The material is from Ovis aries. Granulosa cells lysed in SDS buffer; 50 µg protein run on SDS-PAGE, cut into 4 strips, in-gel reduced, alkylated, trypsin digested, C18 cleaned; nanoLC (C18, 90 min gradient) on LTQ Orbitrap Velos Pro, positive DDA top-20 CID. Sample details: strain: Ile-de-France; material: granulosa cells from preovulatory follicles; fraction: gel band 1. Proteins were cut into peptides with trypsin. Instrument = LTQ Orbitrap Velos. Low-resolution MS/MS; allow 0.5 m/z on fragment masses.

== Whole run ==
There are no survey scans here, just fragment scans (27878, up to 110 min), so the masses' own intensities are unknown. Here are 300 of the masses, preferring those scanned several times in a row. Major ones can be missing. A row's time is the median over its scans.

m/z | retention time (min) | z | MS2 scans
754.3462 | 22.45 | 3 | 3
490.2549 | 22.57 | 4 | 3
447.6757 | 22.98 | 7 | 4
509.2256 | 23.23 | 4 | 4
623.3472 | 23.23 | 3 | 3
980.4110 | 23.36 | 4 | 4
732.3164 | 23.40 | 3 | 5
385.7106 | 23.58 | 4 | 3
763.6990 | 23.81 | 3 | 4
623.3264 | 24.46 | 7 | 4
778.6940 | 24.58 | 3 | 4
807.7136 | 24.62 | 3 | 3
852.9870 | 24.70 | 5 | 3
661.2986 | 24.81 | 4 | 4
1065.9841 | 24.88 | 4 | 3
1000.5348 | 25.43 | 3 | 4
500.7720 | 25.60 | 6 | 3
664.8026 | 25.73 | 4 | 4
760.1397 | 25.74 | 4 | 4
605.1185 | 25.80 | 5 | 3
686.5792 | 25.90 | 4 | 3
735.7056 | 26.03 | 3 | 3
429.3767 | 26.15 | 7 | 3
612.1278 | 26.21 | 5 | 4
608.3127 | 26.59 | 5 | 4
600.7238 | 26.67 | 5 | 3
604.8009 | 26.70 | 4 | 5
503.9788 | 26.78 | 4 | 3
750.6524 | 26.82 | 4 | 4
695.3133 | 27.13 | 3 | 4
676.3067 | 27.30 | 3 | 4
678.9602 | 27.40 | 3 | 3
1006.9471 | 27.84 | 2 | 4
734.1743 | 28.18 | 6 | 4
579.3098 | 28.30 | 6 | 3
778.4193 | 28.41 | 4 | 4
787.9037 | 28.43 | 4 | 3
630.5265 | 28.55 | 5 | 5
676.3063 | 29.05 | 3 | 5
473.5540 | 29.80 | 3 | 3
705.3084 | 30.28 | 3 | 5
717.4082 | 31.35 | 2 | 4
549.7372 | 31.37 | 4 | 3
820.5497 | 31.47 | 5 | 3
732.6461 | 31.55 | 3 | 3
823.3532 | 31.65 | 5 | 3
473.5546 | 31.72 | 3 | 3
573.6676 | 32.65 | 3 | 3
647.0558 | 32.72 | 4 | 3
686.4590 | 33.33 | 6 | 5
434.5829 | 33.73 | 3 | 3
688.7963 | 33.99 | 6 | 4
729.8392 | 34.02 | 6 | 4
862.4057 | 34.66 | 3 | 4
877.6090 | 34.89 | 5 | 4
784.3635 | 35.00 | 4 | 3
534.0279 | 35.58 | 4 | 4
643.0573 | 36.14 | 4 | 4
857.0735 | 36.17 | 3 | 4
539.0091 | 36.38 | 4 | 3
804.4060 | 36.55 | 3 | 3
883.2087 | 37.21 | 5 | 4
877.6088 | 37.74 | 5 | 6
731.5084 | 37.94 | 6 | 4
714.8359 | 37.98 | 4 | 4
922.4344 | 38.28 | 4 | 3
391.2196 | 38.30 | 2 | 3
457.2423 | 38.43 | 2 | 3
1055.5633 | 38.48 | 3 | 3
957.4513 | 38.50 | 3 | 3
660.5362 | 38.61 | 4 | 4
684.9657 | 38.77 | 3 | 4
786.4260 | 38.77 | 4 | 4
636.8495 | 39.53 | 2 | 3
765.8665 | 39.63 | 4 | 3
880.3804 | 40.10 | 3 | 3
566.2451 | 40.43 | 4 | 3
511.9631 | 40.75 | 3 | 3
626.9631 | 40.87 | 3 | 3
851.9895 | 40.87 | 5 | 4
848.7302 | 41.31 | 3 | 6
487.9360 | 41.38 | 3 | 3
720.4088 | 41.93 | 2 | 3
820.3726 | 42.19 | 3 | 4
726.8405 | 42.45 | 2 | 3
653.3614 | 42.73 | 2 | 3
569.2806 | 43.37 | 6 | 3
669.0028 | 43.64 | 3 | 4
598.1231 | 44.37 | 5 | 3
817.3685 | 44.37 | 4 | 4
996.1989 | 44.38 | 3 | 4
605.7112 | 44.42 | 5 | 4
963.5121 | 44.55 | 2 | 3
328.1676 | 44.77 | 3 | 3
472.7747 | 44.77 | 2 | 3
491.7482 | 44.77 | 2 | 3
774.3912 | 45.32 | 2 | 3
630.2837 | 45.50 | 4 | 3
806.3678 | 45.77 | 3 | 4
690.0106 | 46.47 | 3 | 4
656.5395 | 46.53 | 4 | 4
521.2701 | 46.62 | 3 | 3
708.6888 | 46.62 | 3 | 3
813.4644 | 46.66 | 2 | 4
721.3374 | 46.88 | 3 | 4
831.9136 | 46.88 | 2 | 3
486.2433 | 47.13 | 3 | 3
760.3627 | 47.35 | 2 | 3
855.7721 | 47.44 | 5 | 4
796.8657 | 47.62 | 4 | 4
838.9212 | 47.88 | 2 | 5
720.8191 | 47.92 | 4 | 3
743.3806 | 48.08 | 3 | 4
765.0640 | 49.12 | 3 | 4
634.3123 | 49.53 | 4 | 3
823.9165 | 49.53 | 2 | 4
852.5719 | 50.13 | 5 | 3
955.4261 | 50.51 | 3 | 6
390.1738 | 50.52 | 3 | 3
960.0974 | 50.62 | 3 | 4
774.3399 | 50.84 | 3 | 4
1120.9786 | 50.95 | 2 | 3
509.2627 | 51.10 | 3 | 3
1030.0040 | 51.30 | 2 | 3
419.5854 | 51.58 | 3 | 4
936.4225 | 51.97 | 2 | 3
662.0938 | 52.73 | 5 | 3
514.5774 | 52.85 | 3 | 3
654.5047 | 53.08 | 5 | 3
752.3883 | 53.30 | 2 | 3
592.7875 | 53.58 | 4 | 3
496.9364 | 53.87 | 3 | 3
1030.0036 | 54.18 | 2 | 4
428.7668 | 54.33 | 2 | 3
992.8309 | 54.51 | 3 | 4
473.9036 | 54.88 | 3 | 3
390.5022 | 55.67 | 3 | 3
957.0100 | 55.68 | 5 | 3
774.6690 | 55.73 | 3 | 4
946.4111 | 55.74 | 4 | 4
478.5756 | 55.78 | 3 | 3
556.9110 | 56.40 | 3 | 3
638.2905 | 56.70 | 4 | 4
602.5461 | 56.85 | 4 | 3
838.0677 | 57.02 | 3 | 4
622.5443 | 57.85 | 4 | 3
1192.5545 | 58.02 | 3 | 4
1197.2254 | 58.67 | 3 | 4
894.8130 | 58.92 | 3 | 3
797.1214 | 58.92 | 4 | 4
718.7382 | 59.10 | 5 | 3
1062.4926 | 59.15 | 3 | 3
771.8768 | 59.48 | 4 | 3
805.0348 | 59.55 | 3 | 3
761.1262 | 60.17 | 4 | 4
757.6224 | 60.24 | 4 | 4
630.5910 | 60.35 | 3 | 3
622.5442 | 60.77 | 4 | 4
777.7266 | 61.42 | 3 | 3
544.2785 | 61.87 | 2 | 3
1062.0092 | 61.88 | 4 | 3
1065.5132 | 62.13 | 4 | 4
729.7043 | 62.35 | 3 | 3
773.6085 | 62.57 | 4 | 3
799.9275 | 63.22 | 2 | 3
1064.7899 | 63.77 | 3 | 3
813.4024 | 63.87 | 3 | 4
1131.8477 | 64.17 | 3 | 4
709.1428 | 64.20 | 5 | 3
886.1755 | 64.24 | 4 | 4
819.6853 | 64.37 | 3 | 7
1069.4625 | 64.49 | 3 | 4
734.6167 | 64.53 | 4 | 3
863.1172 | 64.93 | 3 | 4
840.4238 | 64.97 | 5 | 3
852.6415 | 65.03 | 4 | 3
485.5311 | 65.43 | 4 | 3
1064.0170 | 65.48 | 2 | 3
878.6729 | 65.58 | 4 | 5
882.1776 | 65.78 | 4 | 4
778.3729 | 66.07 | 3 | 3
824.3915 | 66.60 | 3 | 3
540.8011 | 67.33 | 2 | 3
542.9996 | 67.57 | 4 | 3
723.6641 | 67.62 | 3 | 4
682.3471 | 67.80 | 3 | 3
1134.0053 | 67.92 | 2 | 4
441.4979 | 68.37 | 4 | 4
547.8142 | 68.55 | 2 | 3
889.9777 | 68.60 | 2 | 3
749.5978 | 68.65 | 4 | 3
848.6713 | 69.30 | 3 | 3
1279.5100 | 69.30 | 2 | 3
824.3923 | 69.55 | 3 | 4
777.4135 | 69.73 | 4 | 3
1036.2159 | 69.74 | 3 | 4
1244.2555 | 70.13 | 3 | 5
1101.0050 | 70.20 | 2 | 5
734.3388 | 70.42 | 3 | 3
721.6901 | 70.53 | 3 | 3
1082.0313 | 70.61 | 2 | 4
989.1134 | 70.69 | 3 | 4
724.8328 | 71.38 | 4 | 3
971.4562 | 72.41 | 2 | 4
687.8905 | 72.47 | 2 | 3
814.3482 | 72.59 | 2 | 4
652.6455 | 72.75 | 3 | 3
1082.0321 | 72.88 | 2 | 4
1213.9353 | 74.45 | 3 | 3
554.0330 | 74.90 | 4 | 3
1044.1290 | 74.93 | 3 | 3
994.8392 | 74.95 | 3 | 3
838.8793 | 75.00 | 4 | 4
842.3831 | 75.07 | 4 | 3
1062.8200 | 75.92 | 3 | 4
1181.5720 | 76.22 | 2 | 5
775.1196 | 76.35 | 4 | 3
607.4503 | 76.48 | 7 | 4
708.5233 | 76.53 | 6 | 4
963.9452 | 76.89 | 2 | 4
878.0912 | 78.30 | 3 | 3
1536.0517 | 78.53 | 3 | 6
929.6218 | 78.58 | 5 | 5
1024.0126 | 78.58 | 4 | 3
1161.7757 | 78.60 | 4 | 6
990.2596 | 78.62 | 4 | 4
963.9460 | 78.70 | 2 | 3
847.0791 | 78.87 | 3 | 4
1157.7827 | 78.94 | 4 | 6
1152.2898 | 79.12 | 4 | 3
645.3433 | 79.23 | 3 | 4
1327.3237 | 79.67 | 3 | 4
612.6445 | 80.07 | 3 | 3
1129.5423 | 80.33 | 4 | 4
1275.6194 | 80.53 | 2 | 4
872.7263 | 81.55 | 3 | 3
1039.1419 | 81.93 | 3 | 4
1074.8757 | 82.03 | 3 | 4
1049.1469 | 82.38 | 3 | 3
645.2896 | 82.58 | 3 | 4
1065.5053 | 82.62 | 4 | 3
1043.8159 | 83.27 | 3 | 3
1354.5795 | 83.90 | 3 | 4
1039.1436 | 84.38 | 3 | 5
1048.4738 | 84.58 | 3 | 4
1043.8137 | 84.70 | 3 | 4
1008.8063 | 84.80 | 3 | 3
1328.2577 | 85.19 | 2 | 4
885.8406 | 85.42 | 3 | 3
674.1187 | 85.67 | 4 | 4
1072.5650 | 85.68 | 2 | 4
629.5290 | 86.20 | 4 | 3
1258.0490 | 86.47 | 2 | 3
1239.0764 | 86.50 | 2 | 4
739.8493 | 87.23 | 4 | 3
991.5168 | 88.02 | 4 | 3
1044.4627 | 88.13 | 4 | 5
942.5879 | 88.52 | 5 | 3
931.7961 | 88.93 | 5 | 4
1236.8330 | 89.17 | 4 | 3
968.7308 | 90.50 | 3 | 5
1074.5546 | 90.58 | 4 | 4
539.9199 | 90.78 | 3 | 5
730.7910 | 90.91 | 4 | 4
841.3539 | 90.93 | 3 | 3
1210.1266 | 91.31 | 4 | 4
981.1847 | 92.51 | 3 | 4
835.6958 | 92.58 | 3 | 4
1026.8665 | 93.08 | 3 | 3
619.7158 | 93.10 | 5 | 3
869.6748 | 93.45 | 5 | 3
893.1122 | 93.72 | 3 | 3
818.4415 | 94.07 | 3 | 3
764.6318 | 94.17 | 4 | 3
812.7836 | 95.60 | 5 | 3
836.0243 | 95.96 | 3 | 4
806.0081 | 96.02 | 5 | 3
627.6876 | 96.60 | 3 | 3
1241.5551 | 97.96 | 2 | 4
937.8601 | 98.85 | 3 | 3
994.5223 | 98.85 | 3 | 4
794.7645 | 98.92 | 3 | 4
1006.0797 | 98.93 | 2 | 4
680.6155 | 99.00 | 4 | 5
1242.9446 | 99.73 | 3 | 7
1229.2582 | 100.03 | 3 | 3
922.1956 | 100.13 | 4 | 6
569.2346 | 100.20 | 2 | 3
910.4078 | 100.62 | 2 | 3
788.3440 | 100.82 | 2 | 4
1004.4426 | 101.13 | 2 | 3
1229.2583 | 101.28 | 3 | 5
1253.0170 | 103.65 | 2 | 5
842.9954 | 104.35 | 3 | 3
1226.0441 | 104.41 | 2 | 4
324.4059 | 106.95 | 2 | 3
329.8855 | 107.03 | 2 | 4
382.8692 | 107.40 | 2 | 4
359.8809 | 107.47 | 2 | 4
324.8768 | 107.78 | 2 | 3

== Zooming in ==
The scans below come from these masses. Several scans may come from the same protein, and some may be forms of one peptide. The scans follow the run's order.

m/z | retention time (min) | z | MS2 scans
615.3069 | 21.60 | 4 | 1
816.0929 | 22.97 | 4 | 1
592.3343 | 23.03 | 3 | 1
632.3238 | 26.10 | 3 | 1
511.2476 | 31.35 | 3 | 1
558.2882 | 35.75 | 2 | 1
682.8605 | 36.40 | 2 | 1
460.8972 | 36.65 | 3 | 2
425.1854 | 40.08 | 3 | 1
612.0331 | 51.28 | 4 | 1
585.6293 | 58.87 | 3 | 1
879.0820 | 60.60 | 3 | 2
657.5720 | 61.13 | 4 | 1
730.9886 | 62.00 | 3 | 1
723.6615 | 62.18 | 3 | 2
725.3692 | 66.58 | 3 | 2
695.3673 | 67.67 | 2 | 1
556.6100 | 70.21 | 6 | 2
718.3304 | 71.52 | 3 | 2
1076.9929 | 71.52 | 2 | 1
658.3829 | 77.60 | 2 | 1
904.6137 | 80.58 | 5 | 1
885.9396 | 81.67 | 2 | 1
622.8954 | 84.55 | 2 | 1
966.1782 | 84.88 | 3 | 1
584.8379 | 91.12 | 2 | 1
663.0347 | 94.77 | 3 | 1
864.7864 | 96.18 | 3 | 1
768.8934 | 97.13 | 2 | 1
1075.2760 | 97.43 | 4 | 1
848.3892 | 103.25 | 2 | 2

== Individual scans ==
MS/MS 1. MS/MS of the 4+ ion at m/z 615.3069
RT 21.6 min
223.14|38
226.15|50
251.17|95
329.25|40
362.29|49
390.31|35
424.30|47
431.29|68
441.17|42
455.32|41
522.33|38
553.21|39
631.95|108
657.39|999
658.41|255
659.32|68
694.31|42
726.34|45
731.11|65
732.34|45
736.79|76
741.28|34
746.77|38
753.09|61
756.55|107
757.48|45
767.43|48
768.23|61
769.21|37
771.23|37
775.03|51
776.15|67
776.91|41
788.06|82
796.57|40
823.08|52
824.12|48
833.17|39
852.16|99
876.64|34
Interpreted peaks: 431.29 -> y_3 +QQR; 657.39 -> y_5 +PE; 756.55 -> y_6 +V; 776.15 -> y_13 2+; 251.17 -> b_2 +HL; 631.95 -> b_10 2+; 788.06 -> b_13 2+ +PTN; 852.16 -> b_14 2+ +K; 362.29 -> b_3-H2O; 223.14 -> a_2; 658.41 -> y_5 isotope; 757.48 -> y_6 isotope
First choice: HLEQRDEPQEPTNKVPEQQR
Certainty: good, 90%
From: Nucleoprotein TPR (JEQ12_003957, A0A835ZZY8)

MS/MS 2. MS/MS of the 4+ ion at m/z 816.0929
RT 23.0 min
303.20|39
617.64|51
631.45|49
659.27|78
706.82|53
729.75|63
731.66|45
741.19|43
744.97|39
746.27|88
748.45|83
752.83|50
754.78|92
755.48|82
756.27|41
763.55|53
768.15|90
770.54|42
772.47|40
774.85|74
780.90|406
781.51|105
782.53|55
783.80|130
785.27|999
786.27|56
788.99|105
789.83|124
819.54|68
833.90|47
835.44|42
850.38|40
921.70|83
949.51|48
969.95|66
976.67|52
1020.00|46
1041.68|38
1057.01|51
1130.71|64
Interpreted peaks: none made
First choice: unknown

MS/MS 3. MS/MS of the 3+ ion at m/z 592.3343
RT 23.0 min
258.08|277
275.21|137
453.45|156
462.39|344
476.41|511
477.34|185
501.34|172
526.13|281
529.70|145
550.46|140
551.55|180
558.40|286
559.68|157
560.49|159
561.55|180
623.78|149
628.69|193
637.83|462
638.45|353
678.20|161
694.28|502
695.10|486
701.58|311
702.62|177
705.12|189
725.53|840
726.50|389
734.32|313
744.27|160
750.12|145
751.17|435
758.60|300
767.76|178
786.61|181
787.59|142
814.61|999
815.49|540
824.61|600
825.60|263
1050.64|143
Interpreted peaks: 275.21 -> y_2 +QK; 501.34 -> y_4 +IL; 638.45 -> y_5 +H; 725.53 -> y_6 +S; 824.61 -> y_7 +V; 701.58 -> b_6; 814.61 -> b_7 +L; 476.41 -> b_8 2+ +H; 1050.64 -> b_9 +V; 526.13 -> b_9 2+; 637.83 -> b_11 2+ +SH; 751.17 -> b_13 2+ +IL; 560.49 -> b_10-H2O 2+; 702.62 -> b_6 isotope; 726.50 -> y_6 isotope; 815.49 -> b_7 isotope; 825.60 -> y_7 isotope
First choice: ITRSENLHVSHILQK
Certainty: firm, 99%
From: Serpin family E member 2 (SERPINE2, A0AC11C3U7)

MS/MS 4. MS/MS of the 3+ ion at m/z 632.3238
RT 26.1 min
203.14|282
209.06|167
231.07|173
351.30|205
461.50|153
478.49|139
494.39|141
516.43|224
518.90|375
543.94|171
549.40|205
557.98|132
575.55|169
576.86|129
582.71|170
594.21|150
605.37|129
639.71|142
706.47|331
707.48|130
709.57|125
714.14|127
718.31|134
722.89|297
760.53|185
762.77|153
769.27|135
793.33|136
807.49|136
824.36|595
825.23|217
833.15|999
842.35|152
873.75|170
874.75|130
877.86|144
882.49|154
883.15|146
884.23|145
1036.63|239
Interpreted peaks: none made
First choice: not identified

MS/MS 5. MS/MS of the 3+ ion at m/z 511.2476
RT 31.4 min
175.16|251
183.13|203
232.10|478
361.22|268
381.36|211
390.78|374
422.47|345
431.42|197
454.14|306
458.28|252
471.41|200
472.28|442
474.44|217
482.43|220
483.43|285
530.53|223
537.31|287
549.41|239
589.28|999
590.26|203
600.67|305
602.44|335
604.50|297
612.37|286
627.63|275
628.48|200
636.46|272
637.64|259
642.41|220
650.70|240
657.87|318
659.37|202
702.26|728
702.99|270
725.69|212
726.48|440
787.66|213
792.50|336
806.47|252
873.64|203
Interpreted peaks: 175.16 -> y_1 +R; 232.10 -> y_2 +G; 361.22 -> y_3 +E; 589.28 -> y_5 +VE; 726.48 -> y_6 +H; 873.64 -> y_7 +F; 530.53 -> y_8 2+ +W; 602.44 -> y_10 2+ +SG; 702.26 -> y_12 2+ +AE; 659.37 -> b_6; 806.47 -> b_7 +F; 472.28 -> b_8 2+ +H; 650.70 -> b_11 2+ +VEE; 183.13 -> b_2-NH3; 590.26 -> y_5 isotope
First choice: KAESGWFHVEEGR
Certainty: firm, 99%
From: HIV-1 Tat specific factor 1 (HTATSF1, A0AC11C0M2)

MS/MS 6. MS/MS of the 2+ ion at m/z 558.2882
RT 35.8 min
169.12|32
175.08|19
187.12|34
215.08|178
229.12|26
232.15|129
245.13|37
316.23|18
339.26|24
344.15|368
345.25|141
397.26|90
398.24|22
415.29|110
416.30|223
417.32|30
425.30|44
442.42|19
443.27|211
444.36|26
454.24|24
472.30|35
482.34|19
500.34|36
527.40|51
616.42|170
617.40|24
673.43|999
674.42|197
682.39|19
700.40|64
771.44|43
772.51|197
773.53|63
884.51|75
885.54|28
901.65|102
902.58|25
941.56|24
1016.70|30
Interpreted peaks: 232.15 -> y_2 +GR; 345.25 -> y_3 +L; 416.30 -> y_4 +A; 616.42 -> y_6 +AE; 673.43 -> y_7 +G; 772.51 -> y_8 +V; 901.65 -> y_9 +E; 1016.70 -> y_10 +D; 215.08 -> b_2 +VD; 344.15 -> b_3 +E; 443.27 -> b_4 +V; 500.34 -> b_5 +G; 700.40 -> b_7 +AE; 771.44 -> b_8 +A; 941.56 -> b_10 +LG; 527.40 -> y_5-H2O; 425.30 -> b_4-H2O; 482.34 -> b_5-H2O; 682.39 -> b_7-H2O; 187.12 -> a_2; 316.23 -> a_3; 415.29 -> a_4; 472.30 -> a_5; 417.32 -> y_4 isotope; 444.36 -> b_4 isotope; 617.40 -> y_6 isotope; 674.42 -> y_7 isotope; 773.53 -> y_8 isotope; 902.58 -> y_9 isotope
First choice: VDEVGAEALGR
Certainty: firm, 99%
From: Hemoglobin subunit beta (HBB, P02075) (or a close relative)

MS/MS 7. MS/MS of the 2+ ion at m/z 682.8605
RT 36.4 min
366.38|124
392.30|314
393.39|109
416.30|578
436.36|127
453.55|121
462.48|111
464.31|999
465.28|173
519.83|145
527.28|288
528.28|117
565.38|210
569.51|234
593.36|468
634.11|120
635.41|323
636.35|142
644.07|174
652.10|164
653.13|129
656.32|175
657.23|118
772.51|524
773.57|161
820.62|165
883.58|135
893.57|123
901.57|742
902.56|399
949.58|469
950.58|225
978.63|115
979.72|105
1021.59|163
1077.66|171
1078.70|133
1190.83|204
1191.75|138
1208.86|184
Compared with scan 6, this peptide measures about 249.14 Da heavier. The peaks in common include scan 6's y_4, y_8 and y_9. Moved by the same mass: that scan's b_2 to 464.31 (b_4 here), b_3 to 593.36 (b_5 here), b_7 to 949.58 (b_9 here), b_10 to 1190.83 (b_12 here).
Interpreted peaks: 416.30 -> y_4; 772.51 -> y_8; 901.57 -> y_9 +E; 519.83 -> y_10 2+ +D[+21.9819]; 569.51 -> y_11 2+ +V; 464.31 -> b_4; 593.36 -> b_5 +E; 820.62 -> b_8 +VGA; 949.58 -> b_9 +E; 1190.83 -> b_12 +ALG; 527.28 -> y_5-H2O; 883.58 -> y_9-H2O; 436.36 -> a_4; 565.38 -> a_5; 465.28 -> b_4 isotope; 528.28 -> y_5-H2O isotope; 773.57 -> y_8 isotope; 902.56 -> y_9 isotope; 950.58 -> b_9 isotope; 1191.75 -> b_12 isotope
First choice: VKVDEVGAEALGR + a sodium ion in place of a proton (+21.982 Da) (site open)
Certainty: good, 90%
From: Hemoglobin subunit beta (HBB, P02075) (or a close relative)

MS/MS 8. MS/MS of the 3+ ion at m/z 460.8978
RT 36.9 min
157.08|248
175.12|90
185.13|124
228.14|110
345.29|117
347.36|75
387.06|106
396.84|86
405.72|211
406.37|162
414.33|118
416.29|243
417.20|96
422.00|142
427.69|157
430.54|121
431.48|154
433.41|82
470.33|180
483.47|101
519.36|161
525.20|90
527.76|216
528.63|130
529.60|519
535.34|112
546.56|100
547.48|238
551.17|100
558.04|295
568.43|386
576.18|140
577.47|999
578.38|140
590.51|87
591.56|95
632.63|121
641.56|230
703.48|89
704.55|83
Compared with scan 7, this peptide measures about 15.97 Da heavier. Shared peaks include that scan's y_4. Shifted by that mass, divided by the ion's charge: scan 7's y_10 2+ to 527.76, y_11 2+ to 577.47.
Interpreted peaks: 175.12 -> y_1 +R; 345.29 -> y_3 +LG; 416.29 -> y_4 +A; 387.06 -> y_8 2+; 470.33 -> y_9 2+ +E[+37.9469]; 527.76 -> y_10 2+ +D; 577.47 -> y_11 2+ +V; 641.56 -> y_12 2+ +K; 228.14 -> b_2 +VK; 483.47 -> b_9 2+; 157.08 -> y_1-H2O; 568.43 -> y_11-H2O 2+; 417.20 -> y_4 isotope
First choice: VKVDEVGAEALGR and a calcium ion in place of two protons (+37.947 Da), position not fixed by the fragments
Certainty: good, 90%
From: Hemoglobin subunit beta (HBB, P02075) (or a close relative)

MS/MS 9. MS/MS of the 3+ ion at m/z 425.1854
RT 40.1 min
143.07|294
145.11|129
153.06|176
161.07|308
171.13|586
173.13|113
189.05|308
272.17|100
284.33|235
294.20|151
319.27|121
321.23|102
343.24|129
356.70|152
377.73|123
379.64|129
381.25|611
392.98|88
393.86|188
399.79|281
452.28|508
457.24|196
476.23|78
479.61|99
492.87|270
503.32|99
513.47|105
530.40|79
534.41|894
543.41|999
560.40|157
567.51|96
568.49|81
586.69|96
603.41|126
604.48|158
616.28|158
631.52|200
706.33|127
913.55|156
Interpreted peaks: none made
First choice: unassigned

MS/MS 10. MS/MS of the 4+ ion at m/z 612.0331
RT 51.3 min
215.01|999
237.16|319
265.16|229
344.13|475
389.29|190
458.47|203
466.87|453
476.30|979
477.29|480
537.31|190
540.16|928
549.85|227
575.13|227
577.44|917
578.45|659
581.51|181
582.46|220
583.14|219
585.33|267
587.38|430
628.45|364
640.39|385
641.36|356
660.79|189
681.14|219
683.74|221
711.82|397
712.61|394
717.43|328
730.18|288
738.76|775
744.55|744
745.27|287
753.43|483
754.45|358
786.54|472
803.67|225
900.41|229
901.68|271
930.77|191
Interpreted peaks: none made
First choice: unidentified

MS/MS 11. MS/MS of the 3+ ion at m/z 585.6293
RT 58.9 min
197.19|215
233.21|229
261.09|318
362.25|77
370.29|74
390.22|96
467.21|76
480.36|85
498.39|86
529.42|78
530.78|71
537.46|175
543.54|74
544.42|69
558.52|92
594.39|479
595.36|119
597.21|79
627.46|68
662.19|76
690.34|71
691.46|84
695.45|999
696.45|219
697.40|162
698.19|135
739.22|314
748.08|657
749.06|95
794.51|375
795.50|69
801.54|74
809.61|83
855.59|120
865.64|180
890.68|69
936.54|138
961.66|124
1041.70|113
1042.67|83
Interpreted peaks: 390.22 -> y_3 +WGK; 537.46 -> y_4 +F; 594.39 -> y_5 +G; 695.45 -> y_6 +T; 794.51 -> y_7 +V; 865.64 -> y_8 +A; 936.54 -> y_9 +A; 597.21 -> y_11 2+ +EK; 662.19 -> y_12 2+ +E; 748.08 -> y_14 2+ +TA; 261.09 -> b_2 +M[+15.9949]L; 362.25 -> b_3 +T; 691.46 -> b_6 +AEE; 890.68 -> b_8 +KA; 961.66 -> b_9 +A; 739.22 -> y_14-H2O 2+; 801.54 -> b_7-H2O; 233.21 -> a_2; 595.36 -> y_5 isotope; 696.45 -> y_6 isotope; 795.50 -> y_7 isotope
First choice: M[+15.9949]LTAEEKAAVTGFWGK
Certainty: firm, 99%
From: Hemoglobin subunit beta (HBB, P02075) (or a close relative)

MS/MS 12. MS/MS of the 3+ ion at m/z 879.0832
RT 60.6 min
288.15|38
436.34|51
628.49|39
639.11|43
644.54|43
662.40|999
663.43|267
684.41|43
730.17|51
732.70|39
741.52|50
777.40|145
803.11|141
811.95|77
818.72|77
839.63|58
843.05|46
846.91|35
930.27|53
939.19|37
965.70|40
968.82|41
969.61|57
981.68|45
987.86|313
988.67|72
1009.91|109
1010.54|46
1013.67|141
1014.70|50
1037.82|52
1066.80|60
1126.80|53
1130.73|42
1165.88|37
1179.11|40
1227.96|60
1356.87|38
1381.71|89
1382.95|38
Interpreted peaks: 436.34 -> y_3 +NFR; 662.40 -> y_5 +PE; 777.40 -> y_6 +D; 1013.67 -> y_8 +HV; 1126.80 -> y_9 +L; 1009.91 -> y_16 2+; 1165.88 -> y_19 2+ +AQL; 969.61 -> b_9; 1381.71 -> b_12 +HC[+57.0215]D; 811.95 -> b_14 2+ +KL; 930.27 -> b_16 2+ +HV; 987.86 -> b_17 2+ +D; 803.11 -> b_14-H2O 2+; 663.43 -> y_5 isotope; 1014.70 -> y_8 isotope
First choice: GTFAQLSELHC[+57.0215]DKLHVDPENFR + a sodium ion in place of a proton (+21.982 Da) (site open)
Certainty: tentative, 40%
From: Hemoglobin subunit beta (HBB, P02075) (or a close relative), if the peptide is right

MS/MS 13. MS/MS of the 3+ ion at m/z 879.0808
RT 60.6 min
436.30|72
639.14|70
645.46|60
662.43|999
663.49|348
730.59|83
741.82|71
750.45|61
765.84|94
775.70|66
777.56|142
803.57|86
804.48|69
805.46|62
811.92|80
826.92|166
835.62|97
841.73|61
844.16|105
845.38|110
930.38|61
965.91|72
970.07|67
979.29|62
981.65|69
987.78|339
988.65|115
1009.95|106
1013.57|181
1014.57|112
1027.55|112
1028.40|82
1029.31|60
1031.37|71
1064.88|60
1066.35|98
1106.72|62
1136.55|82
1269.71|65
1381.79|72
Interpreted peaks: 436.30 -> y_3 +NFR; 662.43 -> y_5 +PE; 1013.57 -> y_8 +HVD; 765.84 -> y_12 2+; 965.91 -> y_15 2+ +E[+21.9819]LH; 1009.95 -> y_16 2+ +S; 1066.35 -> y_17 2+ +L; 1106.72 -> b_10; 1381.79 -> b_12 +C[+57.0215]D; 811.92 -> b_14 2+ +KL; 987.78 -> b_17 2+ +HVD; 645.46 -> y_5-NH3; 777.56 -> y_6 or y_19 3+; 663.49 -> y_5 isotope; 1014.57 -> y_8 isotope
First choice: GTFAQLSELHC[+57.0215]DKLHVDPENFR and a sodium ion in place of a proton (+21.982 Da), position not fixed by the fragments
Certainty: tentative, 40%
From: Hemoglobin subunit beta (HBB, P02075) (or a close relative), if the peptide is right

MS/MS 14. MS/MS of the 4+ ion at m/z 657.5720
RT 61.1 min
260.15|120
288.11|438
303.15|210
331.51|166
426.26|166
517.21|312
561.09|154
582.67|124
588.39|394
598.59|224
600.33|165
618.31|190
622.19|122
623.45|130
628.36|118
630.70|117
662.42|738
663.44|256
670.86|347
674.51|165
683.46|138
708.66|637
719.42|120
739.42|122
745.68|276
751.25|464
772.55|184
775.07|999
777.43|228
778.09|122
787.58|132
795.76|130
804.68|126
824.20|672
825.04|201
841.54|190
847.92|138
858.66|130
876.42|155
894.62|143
Interpreted peaks: 662.42 -> y_5; 777.43 -> y_6 +D; 876.42 -> y_7 +V; 772.55 -> y_12 2+; 561.09 -> y_13 3+ +H; 670.86 -> y_16 3+ +SEL; 708.66 -> y_17 3+ +L; 775.07 -> y_19 3+ +AQ; 824.20 -> y_20 3+ +F; 618.31 -> b_6; 288.11 -> b_3-H2O; 600.33 -> b_6-H2O; 751.25 -> b_13 2+ or y_18 3+; 663.44 -> y_5 isotope
First choice: GTFAQLSELHC[+71.0371]DKLHVDPENFR
Certainty: fair, 65%
From: Hemoglobin subunit beta (HBB, P02075) (or a close relative), if the peptide is right

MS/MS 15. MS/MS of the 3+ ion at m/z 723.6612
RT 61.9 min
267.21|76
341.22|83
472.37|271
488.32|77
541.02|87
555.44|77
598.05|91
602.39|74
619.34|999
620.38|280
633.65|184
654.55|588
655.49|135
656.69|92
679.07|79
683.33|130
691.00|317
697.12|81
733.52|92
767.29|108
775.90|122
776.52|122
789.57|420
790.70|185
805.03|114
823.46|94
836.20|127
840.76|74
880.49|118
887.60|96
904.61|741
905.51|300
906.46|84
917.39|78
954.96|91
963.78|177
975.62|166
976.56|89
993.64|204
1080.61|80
Interpreted peaks: 472.37 -> y_4; 619.34 -> y_5 +M[+15.9949]; 789.57 -> y_7 +AV; 904.61 -> y_8 +D; 975.62 -> y_9 +A; 805.03 -> y_15 2+; 880.49 -> b_7; 993.64 -> b_8 +L; 1080.61 -> b_9 +S; 541.02 -> b_9 2+; 598.05 -> b_10 2+ +N; 633.65 -> b_11 2+ +A; 691.00 -> b_12 2+ +D; 775.90 -> b_14 2+ +AV; 963.78 -> b_17 2+ +M[+15.9949]NN; 602.39 -> y_5-NH3; 887.60 -> y_8-NH3; 267.21 -> a_2; 620.38 -> y_5 isotope; 790.70 -> y_7 isotope; 905.51 -> y_8 isotope; 976.56 -> y_9 isotope
First choice: FFEHFGDLSNADAVM[+15.9949]NNPK
Certainty: firm, 99%
From: Hemoglobin subunit beta (HBB, P02075) (or a close relative)

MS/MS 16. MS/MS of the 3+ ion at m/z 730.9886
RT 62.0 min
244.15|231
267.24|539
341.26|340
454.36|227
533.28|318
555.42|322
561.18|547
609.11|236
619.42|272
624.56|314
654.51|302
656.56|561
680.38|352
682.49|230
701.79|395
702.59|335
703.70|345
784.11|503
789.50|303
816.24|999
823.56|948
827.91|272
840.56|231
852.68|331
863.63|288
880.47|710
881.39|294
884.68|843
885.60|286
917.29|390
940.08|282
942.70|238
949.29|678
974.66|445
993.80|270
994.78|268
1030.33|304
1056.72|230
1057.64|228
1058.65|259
Against scan 15, this peptide measures about 21.98 Da heavier. Shared peaks include scan 15's b_7, y_5 and y_7. Shifted by that mass, divided by the ion's charge: scan 15's b_12 2+ to 701.79, b_17 2+ to 974.66, y_15 2+ to 816.24.
Interpreted peaks: 244.15 -> y_2 +PK; 619.42 -> y_5 +M[+15.9949]NN; 789.50 -> y_7 +AV; 656.56 -> y_12 2+; 816.24 -> y_15 2+ +FGD; 884.68 -> y_16 2+ +H; 949.29 -> y_17 2+ +E; 561.18 -> b_4; 880.47 -> b_7 +FGD; 701.79 -> b_12 2+; 917.29 -> b_16 2+; 974.66 -> b_17 2+ +N; 454.36 -> y_4-H2O; 940.08 -> y_17-H2O 2+; 267.24 -> a_2; 881.39 -> b_7 isotope
First choice: FFEHFGDLSNADAVM[+15.9949]NNPK and a sodium ion in place of a proton (+21.982 Da), position not fixed by the fragments
Certainty: good, 90%
From: Hemoglobin subunit beta (HBB, P02075) (or a close relative)

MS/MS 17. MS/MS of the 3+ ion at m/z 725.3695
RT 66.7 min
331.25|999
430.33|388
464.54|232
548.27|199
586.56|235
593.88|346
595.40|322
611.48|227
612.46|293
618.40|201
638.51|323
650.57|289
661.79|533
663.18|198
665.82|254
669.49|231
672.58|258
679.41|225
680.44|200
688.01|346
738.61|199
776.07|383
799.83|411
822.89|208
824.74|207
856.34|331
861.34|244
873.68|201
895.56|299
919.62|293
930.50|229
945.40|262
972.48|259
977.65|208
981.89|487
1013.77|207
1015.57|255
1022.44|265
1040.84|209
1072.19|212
Interpreted peaks: none made
First choice: unknown

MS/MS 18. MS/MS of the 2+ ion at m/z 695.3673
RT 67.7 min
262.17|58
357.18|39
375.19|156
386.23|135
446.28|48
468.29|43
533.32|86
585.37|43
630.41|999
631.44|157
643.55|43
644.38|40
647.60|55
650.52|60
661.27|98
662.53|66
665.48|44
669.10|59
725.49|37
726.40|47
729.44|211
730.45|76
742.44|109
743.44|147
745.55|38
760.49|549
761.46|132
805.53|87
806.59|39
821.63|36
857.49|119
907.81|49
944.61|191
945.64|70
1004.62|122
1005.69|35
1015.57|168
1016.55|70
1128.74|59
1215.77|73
Interpreted peaks: 386.23 -> y_3 +PNR; 630.41 -> y_5 +PF; 729.44 -> y_6 +V; 944.61 -> y_8 +SQ; 1015.57 -> y_9 +A; 1128.74 -> y_10 +L; 262.17 -> b_2 +NF; 375.19 -> b_3 +L; 446.28 -> b_4 +A; 661.27 -> b_6 +SQ; 760.49 -> b_7 +V; 1004.62 -> b_9 +PF; 1215.77 -> b_11 +PN; 357.18 -> b_3-H2O; 742.44 -> b_7-H2O; 743.44 -> b_7-NH3; 533.32 -> b_5 or y_4; 857.49 -> y_7 or b_8; 631.44 -> y_5 isotope; 730.45 -> y_6 isotope; 761.46 -> b_7 isotope; 945.64 -> y_8 isotope; 1005.69 -> b_9 isotope; 1016.55 -> y_9 isotope
First choice: NFLASQVPFPNR
Certainty: firm, 99%
From: 3-hydroxyacyl-CoA dehydrogenase type-2 (JEQ12_019946, A0A836CP05)

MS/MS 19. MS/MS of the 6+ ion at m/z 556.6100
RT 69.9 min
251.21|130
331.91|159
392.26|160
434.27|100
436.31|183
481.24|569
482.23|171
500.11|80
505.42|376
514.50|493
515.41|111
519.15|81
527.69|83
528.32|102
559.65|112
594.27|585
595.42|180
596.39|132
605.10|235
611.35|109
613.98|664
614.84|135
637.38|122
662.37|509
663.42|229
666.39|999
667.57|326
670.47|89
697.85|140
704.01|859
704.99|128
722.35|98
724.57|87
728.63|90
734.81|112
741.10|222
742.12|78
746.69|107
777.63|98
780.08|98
Interpreted peaks: 436.31 -> y_3 +NFR; 662.37 -> y_5 +PE; 331.91 -> y_5 2+; 666.39 -> y_16 3+; 704.01 -> y_17 3+ +L; 251.21 -> b_2 +HL; 481.24 -> b_4 +DD; 722.35 -> b_6 +LK; 514.50 -> b_9 2+ +GTF; 613.98 -> b_11 2+ +AQ; 670.47 -> b_12 2+ +L; 594.27 -> b_5 or y_14 3+; 482.23 -> b_4 isotope; 663.42 -> y_5 isotope
First choice: HLDDLKGTFAQLSELHC[+57.0215]DKLHVDPENFR
Certainty: good, 90%
From: Hemoglobin subunit beta (HBB, P02075) (or a close relative)

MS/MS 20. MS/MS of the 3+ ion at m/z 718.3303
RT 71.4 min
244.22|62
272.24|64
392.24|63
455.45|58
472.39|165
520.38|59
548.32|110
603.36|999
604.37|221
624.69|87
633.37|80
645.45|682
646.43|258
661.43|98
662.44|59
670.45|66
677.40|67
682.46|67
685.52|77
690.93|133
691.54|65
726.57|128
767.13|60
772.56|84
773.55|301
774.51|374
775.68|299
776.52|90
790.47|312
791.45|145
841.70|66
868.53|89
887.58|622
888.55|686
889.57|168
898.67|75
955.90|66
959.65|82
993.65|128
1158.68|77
Relative to scan 15, the neutral mass is about 15.99 Da lighter. Recurring here: that scan's b_8, b_11 2+, b_12 2+ and y_4. Moved by the same mass: that scan's y_5 to 603.36, y_7 to 773.55, y_8 to 888.55, y_9 to 959.65.
Interpreted peaks: 244.22 -> y_2 +PK; 472.39 -> y_4 +NN; 603.36 -> y_5 +M; 773.55 -> y_7 +AV; 888.55 -> y_8 +D; 959.65 -> y_9 +A; 993.65 -> b_8; 633.37 -> b_11 2+ +SNA; 690.93 -> b_12 2+ +D; 726.57 -> b_13 2+ +A; 841.70 -> b_15 2+ +VM; 898.67 -> b_16 2+ +N; 455.45 -> y_4-NH3; 685.52 -> y_6-NH3; 624.69 -> b_11-H2O 2+; 767.13 -> b_14-H2O 2+; 604.37 -> y_5 isotope; 889.57 -> y_8 isotope
First choice: FFEHFGDLSNADAVMNNPK
Certainty: firm, 99%
From: Hemoglobin subunit beta (HBB, P02075) (or a close relative)

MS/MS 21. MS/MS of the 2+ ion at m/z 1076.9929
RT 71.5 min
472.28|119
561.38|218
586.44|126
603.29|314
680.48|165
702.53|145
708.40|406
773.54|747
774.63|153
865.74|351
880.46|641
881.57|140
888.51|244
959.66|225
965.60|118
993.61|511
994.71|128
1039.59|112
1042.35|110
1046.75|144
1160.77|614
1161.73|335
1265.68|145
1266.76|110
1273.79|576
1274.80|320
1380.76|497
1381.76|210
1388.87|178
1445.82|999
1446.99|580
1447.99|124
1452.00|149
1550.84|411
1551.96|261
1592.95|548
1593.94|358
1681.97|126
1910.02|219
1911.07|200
The same neutral mass as scan 20, at another charge and at about the same time. Recurring here: that scan's b_8, y_4, y_5, y_7, y_8 and y_9.
Interpreted peaks: 472.28 -> y_4; 603.29 -> y_5 +M; 702.53 -> y_6 +V; 773.54 -> y_7 +A; 888.51 -> y_8 +D; 959.66 -> y_9 +A; 1160.77 -> y_11 +SN; 1273.79 -> y_12 +L; 1388.87 -> y_13 +D; 1445.82 -> y_14 +G; 1592.95 -> y_15 +F; 865.74 -> y_16 2+ +H; 561.38 -> b_4; 708.40 -> b_5 +F; 880.46 -> b_7 +GD; 993.61 -> b_8 +L; 1265.68 -> b_11 +SNA; 1380.76 -> b_12 +D; 1452.00 -> b_13 +A; 1550.84 -> b_14 +V; 1681.97 -> b_15 +M; 1910.02 -> b_17 +NN; 586.44 -> y_5-NH3; 680.48 -> a_5; 965.60 -> a_8; 774.63 -> y_7 isotope; 881.57 -> b_7 isotope; 994.71 -> b_8 isotope; 1161.73 -> y_11 isotope; 1266.76 -> b_11 isotope; 1274.80 -> y_12 isotope; 1381.76 -> b_12 isotope; 1446.99 -> y_14 isotope; 1551.96 -> b_14 isotope; 1593.94 -> y_15 isotope; 1911.07 -> b_17 isotope
First choice: FFEHFGDLSNADAVMNNPK
Certainty: firm, 99%
From: Hemoglobin subunit beta (HBB, P02075) (or a close relative)

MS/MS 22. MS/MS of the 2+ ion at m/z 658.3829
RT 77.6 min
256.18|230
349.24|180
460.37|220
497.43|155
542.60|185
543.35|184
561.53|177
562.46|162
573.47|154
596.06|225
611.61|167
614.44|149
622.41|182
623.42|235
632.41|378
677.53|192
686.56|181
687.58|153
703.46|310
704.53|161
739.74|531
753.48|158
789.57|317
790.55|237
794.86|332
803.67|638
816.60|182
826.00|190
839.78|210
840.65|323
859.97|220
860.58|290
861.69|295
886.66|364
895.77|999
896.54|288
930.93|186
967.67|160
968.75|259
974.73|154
Interpreted peaks: 349.24 -> y_3 +SSR; 561.53 -> y_5 +LV; 789.57 -> y_7 +LD; 860.58 -> y_8 +A; 967.67 -> b_9; 622.41 -> b_6-H2O; 623.42 -> b_6-NH3
First choice: TLQLALDLVSSR
Certainty: tentative, 40%
From: COPI coat complex subunit beta 1 (COPB1, A0AC11EH52), if the peptide is right

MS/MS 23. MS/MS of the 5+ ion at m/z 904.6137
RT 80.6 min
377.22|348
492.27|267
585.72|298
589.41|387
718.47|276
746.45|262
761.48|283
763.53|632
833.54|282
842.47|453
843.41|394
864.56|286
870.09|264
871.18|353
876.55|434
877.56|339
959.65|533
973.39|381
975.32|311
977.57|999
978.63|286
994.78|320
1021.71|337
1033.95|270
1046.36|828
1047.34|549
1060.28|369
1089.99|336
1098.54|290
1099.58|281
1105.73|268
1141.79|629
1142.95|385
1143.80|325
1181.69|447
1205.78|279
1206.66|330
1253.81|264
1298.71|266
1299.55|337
Interpreted peaks: none made
First choice: no reliable match

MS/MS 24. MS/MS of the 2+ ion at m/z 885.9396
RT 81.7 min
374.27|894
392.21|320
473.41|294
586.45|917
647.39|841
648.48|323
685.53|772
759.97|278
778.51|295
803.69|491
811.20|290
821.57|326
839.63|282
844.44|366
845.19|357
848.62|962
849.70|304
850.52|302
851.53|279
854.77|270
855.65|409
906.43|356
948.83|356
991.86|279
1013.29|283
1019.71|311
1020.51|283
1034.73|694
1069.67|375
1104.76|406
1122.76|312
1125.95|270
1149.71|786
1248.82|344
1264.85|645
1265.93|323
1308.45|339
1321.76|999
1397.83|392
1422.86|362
Interpreted peaks: 374.27 -> y_4; 473.41 -> y_5 +V; 586.45 -> y_6 +L; 685.53 -> y_7 +V; 848.62 -> y_8 +Y; 1034.73 -> y_9 +W; 1149.71 -> y_10 +D; 1264.85 -> y_11 +D; 1321.76 -> y_12 +G; 1422.86 -> y_13 +T; 1397.83 -> b_12; 759.97 -> y_14-H2O 2+; 906.43 -> b_8-NH3; 849.70 -> y_8 isotope; 1265.93 -> y_11 isotope
First choice: FSNTGDDWYVLVGVAK
Certainty: firm, 99%
From: Splicing factor 3b subunit 3 (SF3B3, A0AC11BZB8)

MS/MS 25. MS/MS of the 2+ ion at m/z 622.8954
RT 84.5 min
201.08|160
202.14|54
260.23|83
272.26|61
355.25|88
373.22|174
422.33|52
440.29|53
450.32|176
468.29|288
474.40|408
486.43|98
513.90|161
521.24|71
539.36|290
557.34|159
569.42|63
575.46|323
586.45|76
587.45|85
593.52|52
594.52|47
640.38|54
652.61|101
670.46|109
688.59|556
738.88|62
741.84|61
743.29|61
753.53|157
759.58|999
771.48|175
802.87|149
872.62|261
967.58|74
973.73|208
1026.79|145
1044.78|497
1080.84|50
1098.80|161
Interpreted peaks: 260.23 -> y_2 +LK; 474.40 -> y_4 +TL; 575.46 -> y_5 +T; 688.59 -> y_6 +I; 759.58 -> y_7 +A; 973.73 -> y_9 +TL; 1044.78 -> y_10 +A; 201.08 -> b_2 +SI; 272.26 -> b_3 +A; 486.43 -> b_5 +TL; 557.34 -> b_6 +A; 670.46 -> b_7 +I; 771.48 -> b_8 +T; 1098.80 -> b_11 +TLL; 1026.79 -> y_10-H2O; 513.90 -> y_10-H2O 2+; 355.25 -> b_4-H2O; 468.29 -> b_5-H2O; 539.36 -> b_6-H2O; 652.61 -> b_7-H2O; 753.53 -> b_8-H2O; 967.58 -> b_10-H2O; 1080.84 -> b_11-H2O; 373.22 -> b_4 or y_3; 872.62 -> y_8 or b_9
First choice: SIATLAITTLLK
Certainty: firm, 99%
From: COPI coat complex subunit gamma 1 (COPG1, A0AC11BX36)

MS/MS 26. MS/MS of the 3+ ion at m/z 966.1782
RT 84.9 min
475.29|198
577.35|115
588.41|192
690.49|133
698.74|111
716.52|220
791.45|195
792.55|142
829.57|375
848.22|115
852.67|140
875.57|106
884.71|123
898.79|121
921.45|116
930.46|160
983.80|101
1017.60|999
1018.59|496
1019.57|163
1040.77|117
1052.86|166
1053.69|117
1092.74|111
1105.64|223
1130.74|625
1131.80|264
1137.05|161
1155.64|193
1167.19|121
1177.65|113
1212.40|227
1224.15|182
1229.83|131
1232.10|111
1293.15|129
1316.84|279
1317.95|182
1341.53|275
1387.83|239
Interpreted peaks: 475.29 -> y_5; 588.41 -> y_6 +L; 716.52 -> y_7 +Q; 829.57 -> y_8 +L; 1017.60 -> y_10 +GM; 1130.74 -> y_11 +L; 1229.83 -> y_12 +V; 1316.84 -> y_13 +S; 1387.83 -> y_14 +A; 848.22 -> y_17 2+ +HGI; 1224.15 -> y_24 2+; 1293.15 -> y_25 2+ +H; 1341.53 -> y_26 2+ +P; 1105.64 -> b_10; 1131.80 -> y_11 isotope; 1317.95 -> y_13 isotope
First choice: SQPHDNIIISPHGIASVLGMLQLGADGR
Certainty: firm, 99%
From: Serpin family E member 2 (SERPINE2, A0AC11C3U7)

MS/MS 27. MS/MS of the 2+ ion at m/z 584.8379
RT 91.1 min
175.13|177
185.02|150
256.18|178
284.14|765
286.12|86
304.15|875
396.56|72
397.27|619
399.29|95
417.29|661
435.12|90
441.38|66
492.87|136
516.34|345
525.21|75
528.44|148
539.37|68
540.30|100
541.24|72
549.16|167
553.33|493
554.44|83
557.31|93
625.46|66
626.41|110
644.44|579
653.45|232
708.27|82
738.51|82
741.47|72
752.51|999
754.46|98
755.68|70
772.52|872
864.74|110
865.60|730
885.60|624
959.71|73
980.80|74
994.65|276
Interpreted peaks: 175.13 -> y_1 +R; 304.15 -> y_2 +E; 417.29 -> y_3 +L; 653.45 -> y_5 +VH; 516.34 -> b_5; 752.51 -> b_7 +VH; 865.60 -> b_8 +L; 994.65 -> b_9 +E; 286.12 -> y_2-H2O; 399.29 -> y_3-H2O
First choice: TLTSIVHLER
Certainty: fair, 70%
From: 3-hydroxyacyl-CoA dehydrogenase type-2 (JEQ12_019946, A0A836CP05), if the peptide is right

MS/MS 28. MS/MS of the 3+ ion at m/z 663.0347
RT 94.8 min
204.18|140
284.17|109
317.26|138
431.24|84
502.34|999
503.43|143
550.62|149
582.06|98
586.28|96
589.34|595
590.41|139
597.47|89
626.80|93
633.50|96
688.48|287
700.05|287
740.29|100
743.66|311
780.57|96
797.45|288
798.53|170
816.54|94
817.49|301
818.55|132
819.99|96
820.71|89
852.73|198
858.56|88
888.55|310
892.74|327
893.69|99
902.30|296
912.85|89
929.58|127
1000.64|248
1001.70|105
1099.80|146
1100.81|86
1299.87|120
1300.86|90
Interpreted peaks: 204.18 -> y_2 +GK; 317.26 -> y_3 +L; 502.34 -> y_5 +GQ; 589.34 -> y_6 +S; 688.48 -> y_7 +V; 817.49 -> y_8 +E; 888.55 -> y_9 +A; 852.73 -> y_18 2+; 902.30 -> y_19 2+ +V; 284.17 -> b_3 +ALV; 431.24 -> b_4 +F; 858.56 -> b_9; 929.58 -> b_10 +A; 1000.64 -> b_11 +A; 1099.80 -> b_12 +V; 550.62 -> b_12 2+; 586.28 -> b_13 2+ +A; 1299.87 -> b_14 +E; 700.05 -> b_15 2+ +V; 743.66 -> b_16 2+ +S; 892.74 -> b_19 2+ +GQL; 503.43 -> y_5 isotope; 590.41 -> y_6 isotope; 818.55 -> y_8 isotope; 1001.70 -> b_11 isotope; 1100.81 -> b_12 isotope; 1300.86 -> b_14 isotope
First choice: ALVFGGELAAAVAEVSGQLGK
Certainty: firm, 99%
From: Solute carrier family 27 member 1 (SLC27A1, A0AC11BDF4)

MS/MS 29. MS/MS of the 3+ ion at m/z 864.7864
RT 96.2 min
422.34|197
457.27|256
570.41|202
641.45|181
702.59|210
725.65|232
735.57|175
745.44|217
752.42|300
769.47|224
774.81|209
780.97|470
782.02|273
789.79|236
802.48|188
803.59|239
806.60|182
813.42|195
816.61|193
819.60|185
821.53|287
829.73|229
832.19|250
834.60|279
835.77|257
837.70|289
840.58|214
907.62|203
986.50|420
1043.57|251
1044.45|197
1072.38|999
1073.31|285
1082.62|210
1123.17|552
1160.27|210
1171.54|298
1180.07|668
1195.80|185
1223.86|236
Interpreted peaks: 725.65 -> y_6; 840.58 -> y_7 +D; 1195.80 -> y_11; 986.50 -> y_17 2+; 1043.57 -> y_18 2+ +D; 1072.38 -> y_19 2+ +G; 1180.07 -> y_21 2+ +NT; 780.97 -> y_21-H2O 3+
First choice: FSNTGDDWYVLVGVAKDLILNPR
Certainty: good, 90%
From: Splicing factor 3b subunit 3 (SF3B3, A0AC11BZB8)

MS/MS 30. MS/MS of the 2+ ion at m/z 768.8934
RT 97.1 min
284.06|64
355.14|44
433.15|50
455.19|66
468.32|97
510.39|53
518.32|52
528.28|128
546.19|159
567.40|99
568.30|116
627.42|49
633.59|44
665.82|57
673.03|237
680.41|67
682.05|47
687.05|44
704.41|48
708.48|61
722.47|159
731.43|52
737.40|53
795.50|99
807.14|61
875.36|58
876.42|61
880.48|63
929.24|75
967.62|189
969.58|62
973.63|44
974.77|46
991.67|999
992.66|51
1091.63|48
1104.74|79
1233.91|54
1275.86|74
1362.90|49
Interpreted peaks: none made
First choice: unknown

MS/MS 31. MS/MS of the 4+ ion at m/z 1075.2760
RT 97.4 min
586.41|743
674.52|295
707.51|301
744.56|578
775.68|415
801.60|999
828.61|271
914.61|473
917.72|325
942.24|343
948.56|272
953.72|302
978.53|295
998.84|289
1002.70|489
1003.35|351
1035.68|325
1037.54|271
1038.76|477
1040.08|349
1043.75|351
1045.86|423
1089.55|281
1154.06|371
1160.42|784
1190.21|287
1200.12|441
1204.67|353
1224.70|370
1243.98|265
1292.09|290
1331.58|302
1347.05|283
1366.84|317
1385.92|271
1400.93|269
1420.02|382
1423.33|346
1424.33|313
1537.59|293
Interpreted peaks: none made
First choice: none found

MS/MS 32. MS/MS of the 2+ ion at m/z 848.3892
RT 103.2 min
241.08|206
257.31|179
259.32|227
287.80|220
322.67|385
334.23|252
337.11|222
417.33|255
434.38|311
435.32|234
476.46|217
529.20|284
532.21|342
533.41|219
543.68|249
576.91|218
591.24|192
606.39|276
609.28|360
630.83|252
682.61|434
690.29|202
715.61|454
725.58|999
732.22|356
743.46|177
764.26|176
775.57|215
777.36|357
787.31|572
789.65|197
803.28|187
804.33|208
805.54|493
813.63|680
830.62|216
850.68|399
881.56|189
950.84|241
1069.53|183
Interpreted peaks: none made
First choice: unidentified

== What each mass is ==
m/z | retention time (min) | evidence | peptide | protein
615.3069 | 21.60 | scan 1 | HLEQRDEPQEPTNKVPEQQR | Nucleoprotein TPR (A0A835ZZY8)
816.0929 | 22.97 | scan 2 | unknown | -
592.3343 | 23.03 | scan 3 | ITRSENLHVSHILQK | SERPINE2
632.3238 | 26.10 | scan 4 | unknown | -
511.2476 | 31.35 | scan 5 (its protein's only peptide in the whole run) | KAESGWFHVEEGR | HTATSF1 (rests on one peptide)
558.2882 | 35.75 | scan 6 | VDEVGAEALGR | HBB (or a close relative)
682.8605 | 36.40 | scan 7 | VKVDEVGAEALGR with a sodium ion in place of a proton (+21.982 Da); the site is not settled | HBB (or a close relative)
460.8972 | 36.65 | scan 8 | VKVDEVGAEALGR + a calcium ion in place of two protons (+37.947 Da) (site open) | HBB (or a close relative)
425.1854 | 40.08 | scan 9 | unknown | -
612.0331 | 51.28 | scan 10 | unknown | -
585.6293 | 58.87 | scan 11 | M[+15.9949]LTAEEKAAVTGFWGK | HBB (or a close relative)
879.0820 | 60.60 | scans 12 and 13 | GTFAQLSELHC[+57.0215]DKLHVDPENFR with a sodium ion in place of a proton (+21.982 Da) (unlocalised) (only a guess) | HBB (or a close relative), if the peptide is right
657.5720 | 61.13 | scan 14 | GTFAQLSELHC[+71.0371]DKLHVDPENFR (uncertain) | HBB (or a close relative), if the peptide is right
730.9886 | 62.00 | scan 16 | FFEHFGDLSNADAVM[+15.9949]NNPK + a sodium ion in place of a proton (+21.982 Da) (site open) | HBB (or a close relative)
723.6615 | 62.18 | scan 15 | FFEHFGDLSNADAVM[+15.9949]NNPK | HBB (or a close relative)
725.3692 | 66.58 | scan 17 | unknown | -
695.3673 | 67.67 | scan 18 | NFLASQVPFPNR | 3-hydroxyacyl-CoA dehydrogenase type-2 (A0A836CP05)
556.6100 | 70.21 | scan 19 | HLDDLKGTFAQLSELHC[+57.0215]DKLHVDPENFR | HBB (or a close relative)
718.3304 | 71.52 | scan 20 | FFEHFGDLSNADAVMNNPK | HBB (or a close relative)
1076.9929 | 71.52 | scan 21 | FFEHFGDLSNADAVMNNPK | HBB (or a close relative)
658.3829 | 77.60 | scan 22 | TLQLALDLVSSR (only a guess) | COPB1, if the peptide is right
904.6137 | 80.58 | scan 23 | unknown | -
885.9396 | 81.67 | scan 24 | FSNTGDDWYVLVGVAK | SF3B3
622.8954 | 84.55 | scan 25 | SIATLAITTLLK | COPG1
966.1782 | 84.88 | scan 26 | SQPHDNIIISPHGIASVLGMLQLGADGR | SERPINE2
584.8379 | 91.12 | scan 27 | TLTSIVHLER (uncertain) | 3-hydroxyacyl-CoA dehydrogenase type-2 (A0A836CP05), if the peptide is right
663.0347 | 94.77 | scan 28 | ALVFGGELAAAVAEVSGQLGK | SLC27A1
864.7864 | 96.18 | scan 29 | FSNTGDDWYVLVGVAKDLILNPR | SF3B3
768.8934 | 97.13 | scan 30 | unknown | -
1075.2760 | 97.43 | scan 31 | unknown | -
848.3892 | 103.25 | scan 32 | unknown | -

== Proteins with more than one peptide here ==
- Scans 3 and 26: 2 peptides of Serpin family E member 2 (SERPINE2, A0AC11C3U7). These scans cover residues 57-84 and 339-353 of its 409 residues.
- Scans 6, 7, 8, 11, 15, 16, 19, 20 and 21: 5 peptides of Hemoglobin subunit beta (HBB, P02075). These scans cover residues 1-29, 40-58 and 76-103 of its 145 residues. 3 of the peptides could also come from a close relative. Scans 12, 13 and 14 may belong here too.
- Scans 24 and 29: 2 peptides of Splicing factor 3b subunit 3 (SF3B3, A0AC11BZB8). These scans cover residues 896-918 of its 1217 residues.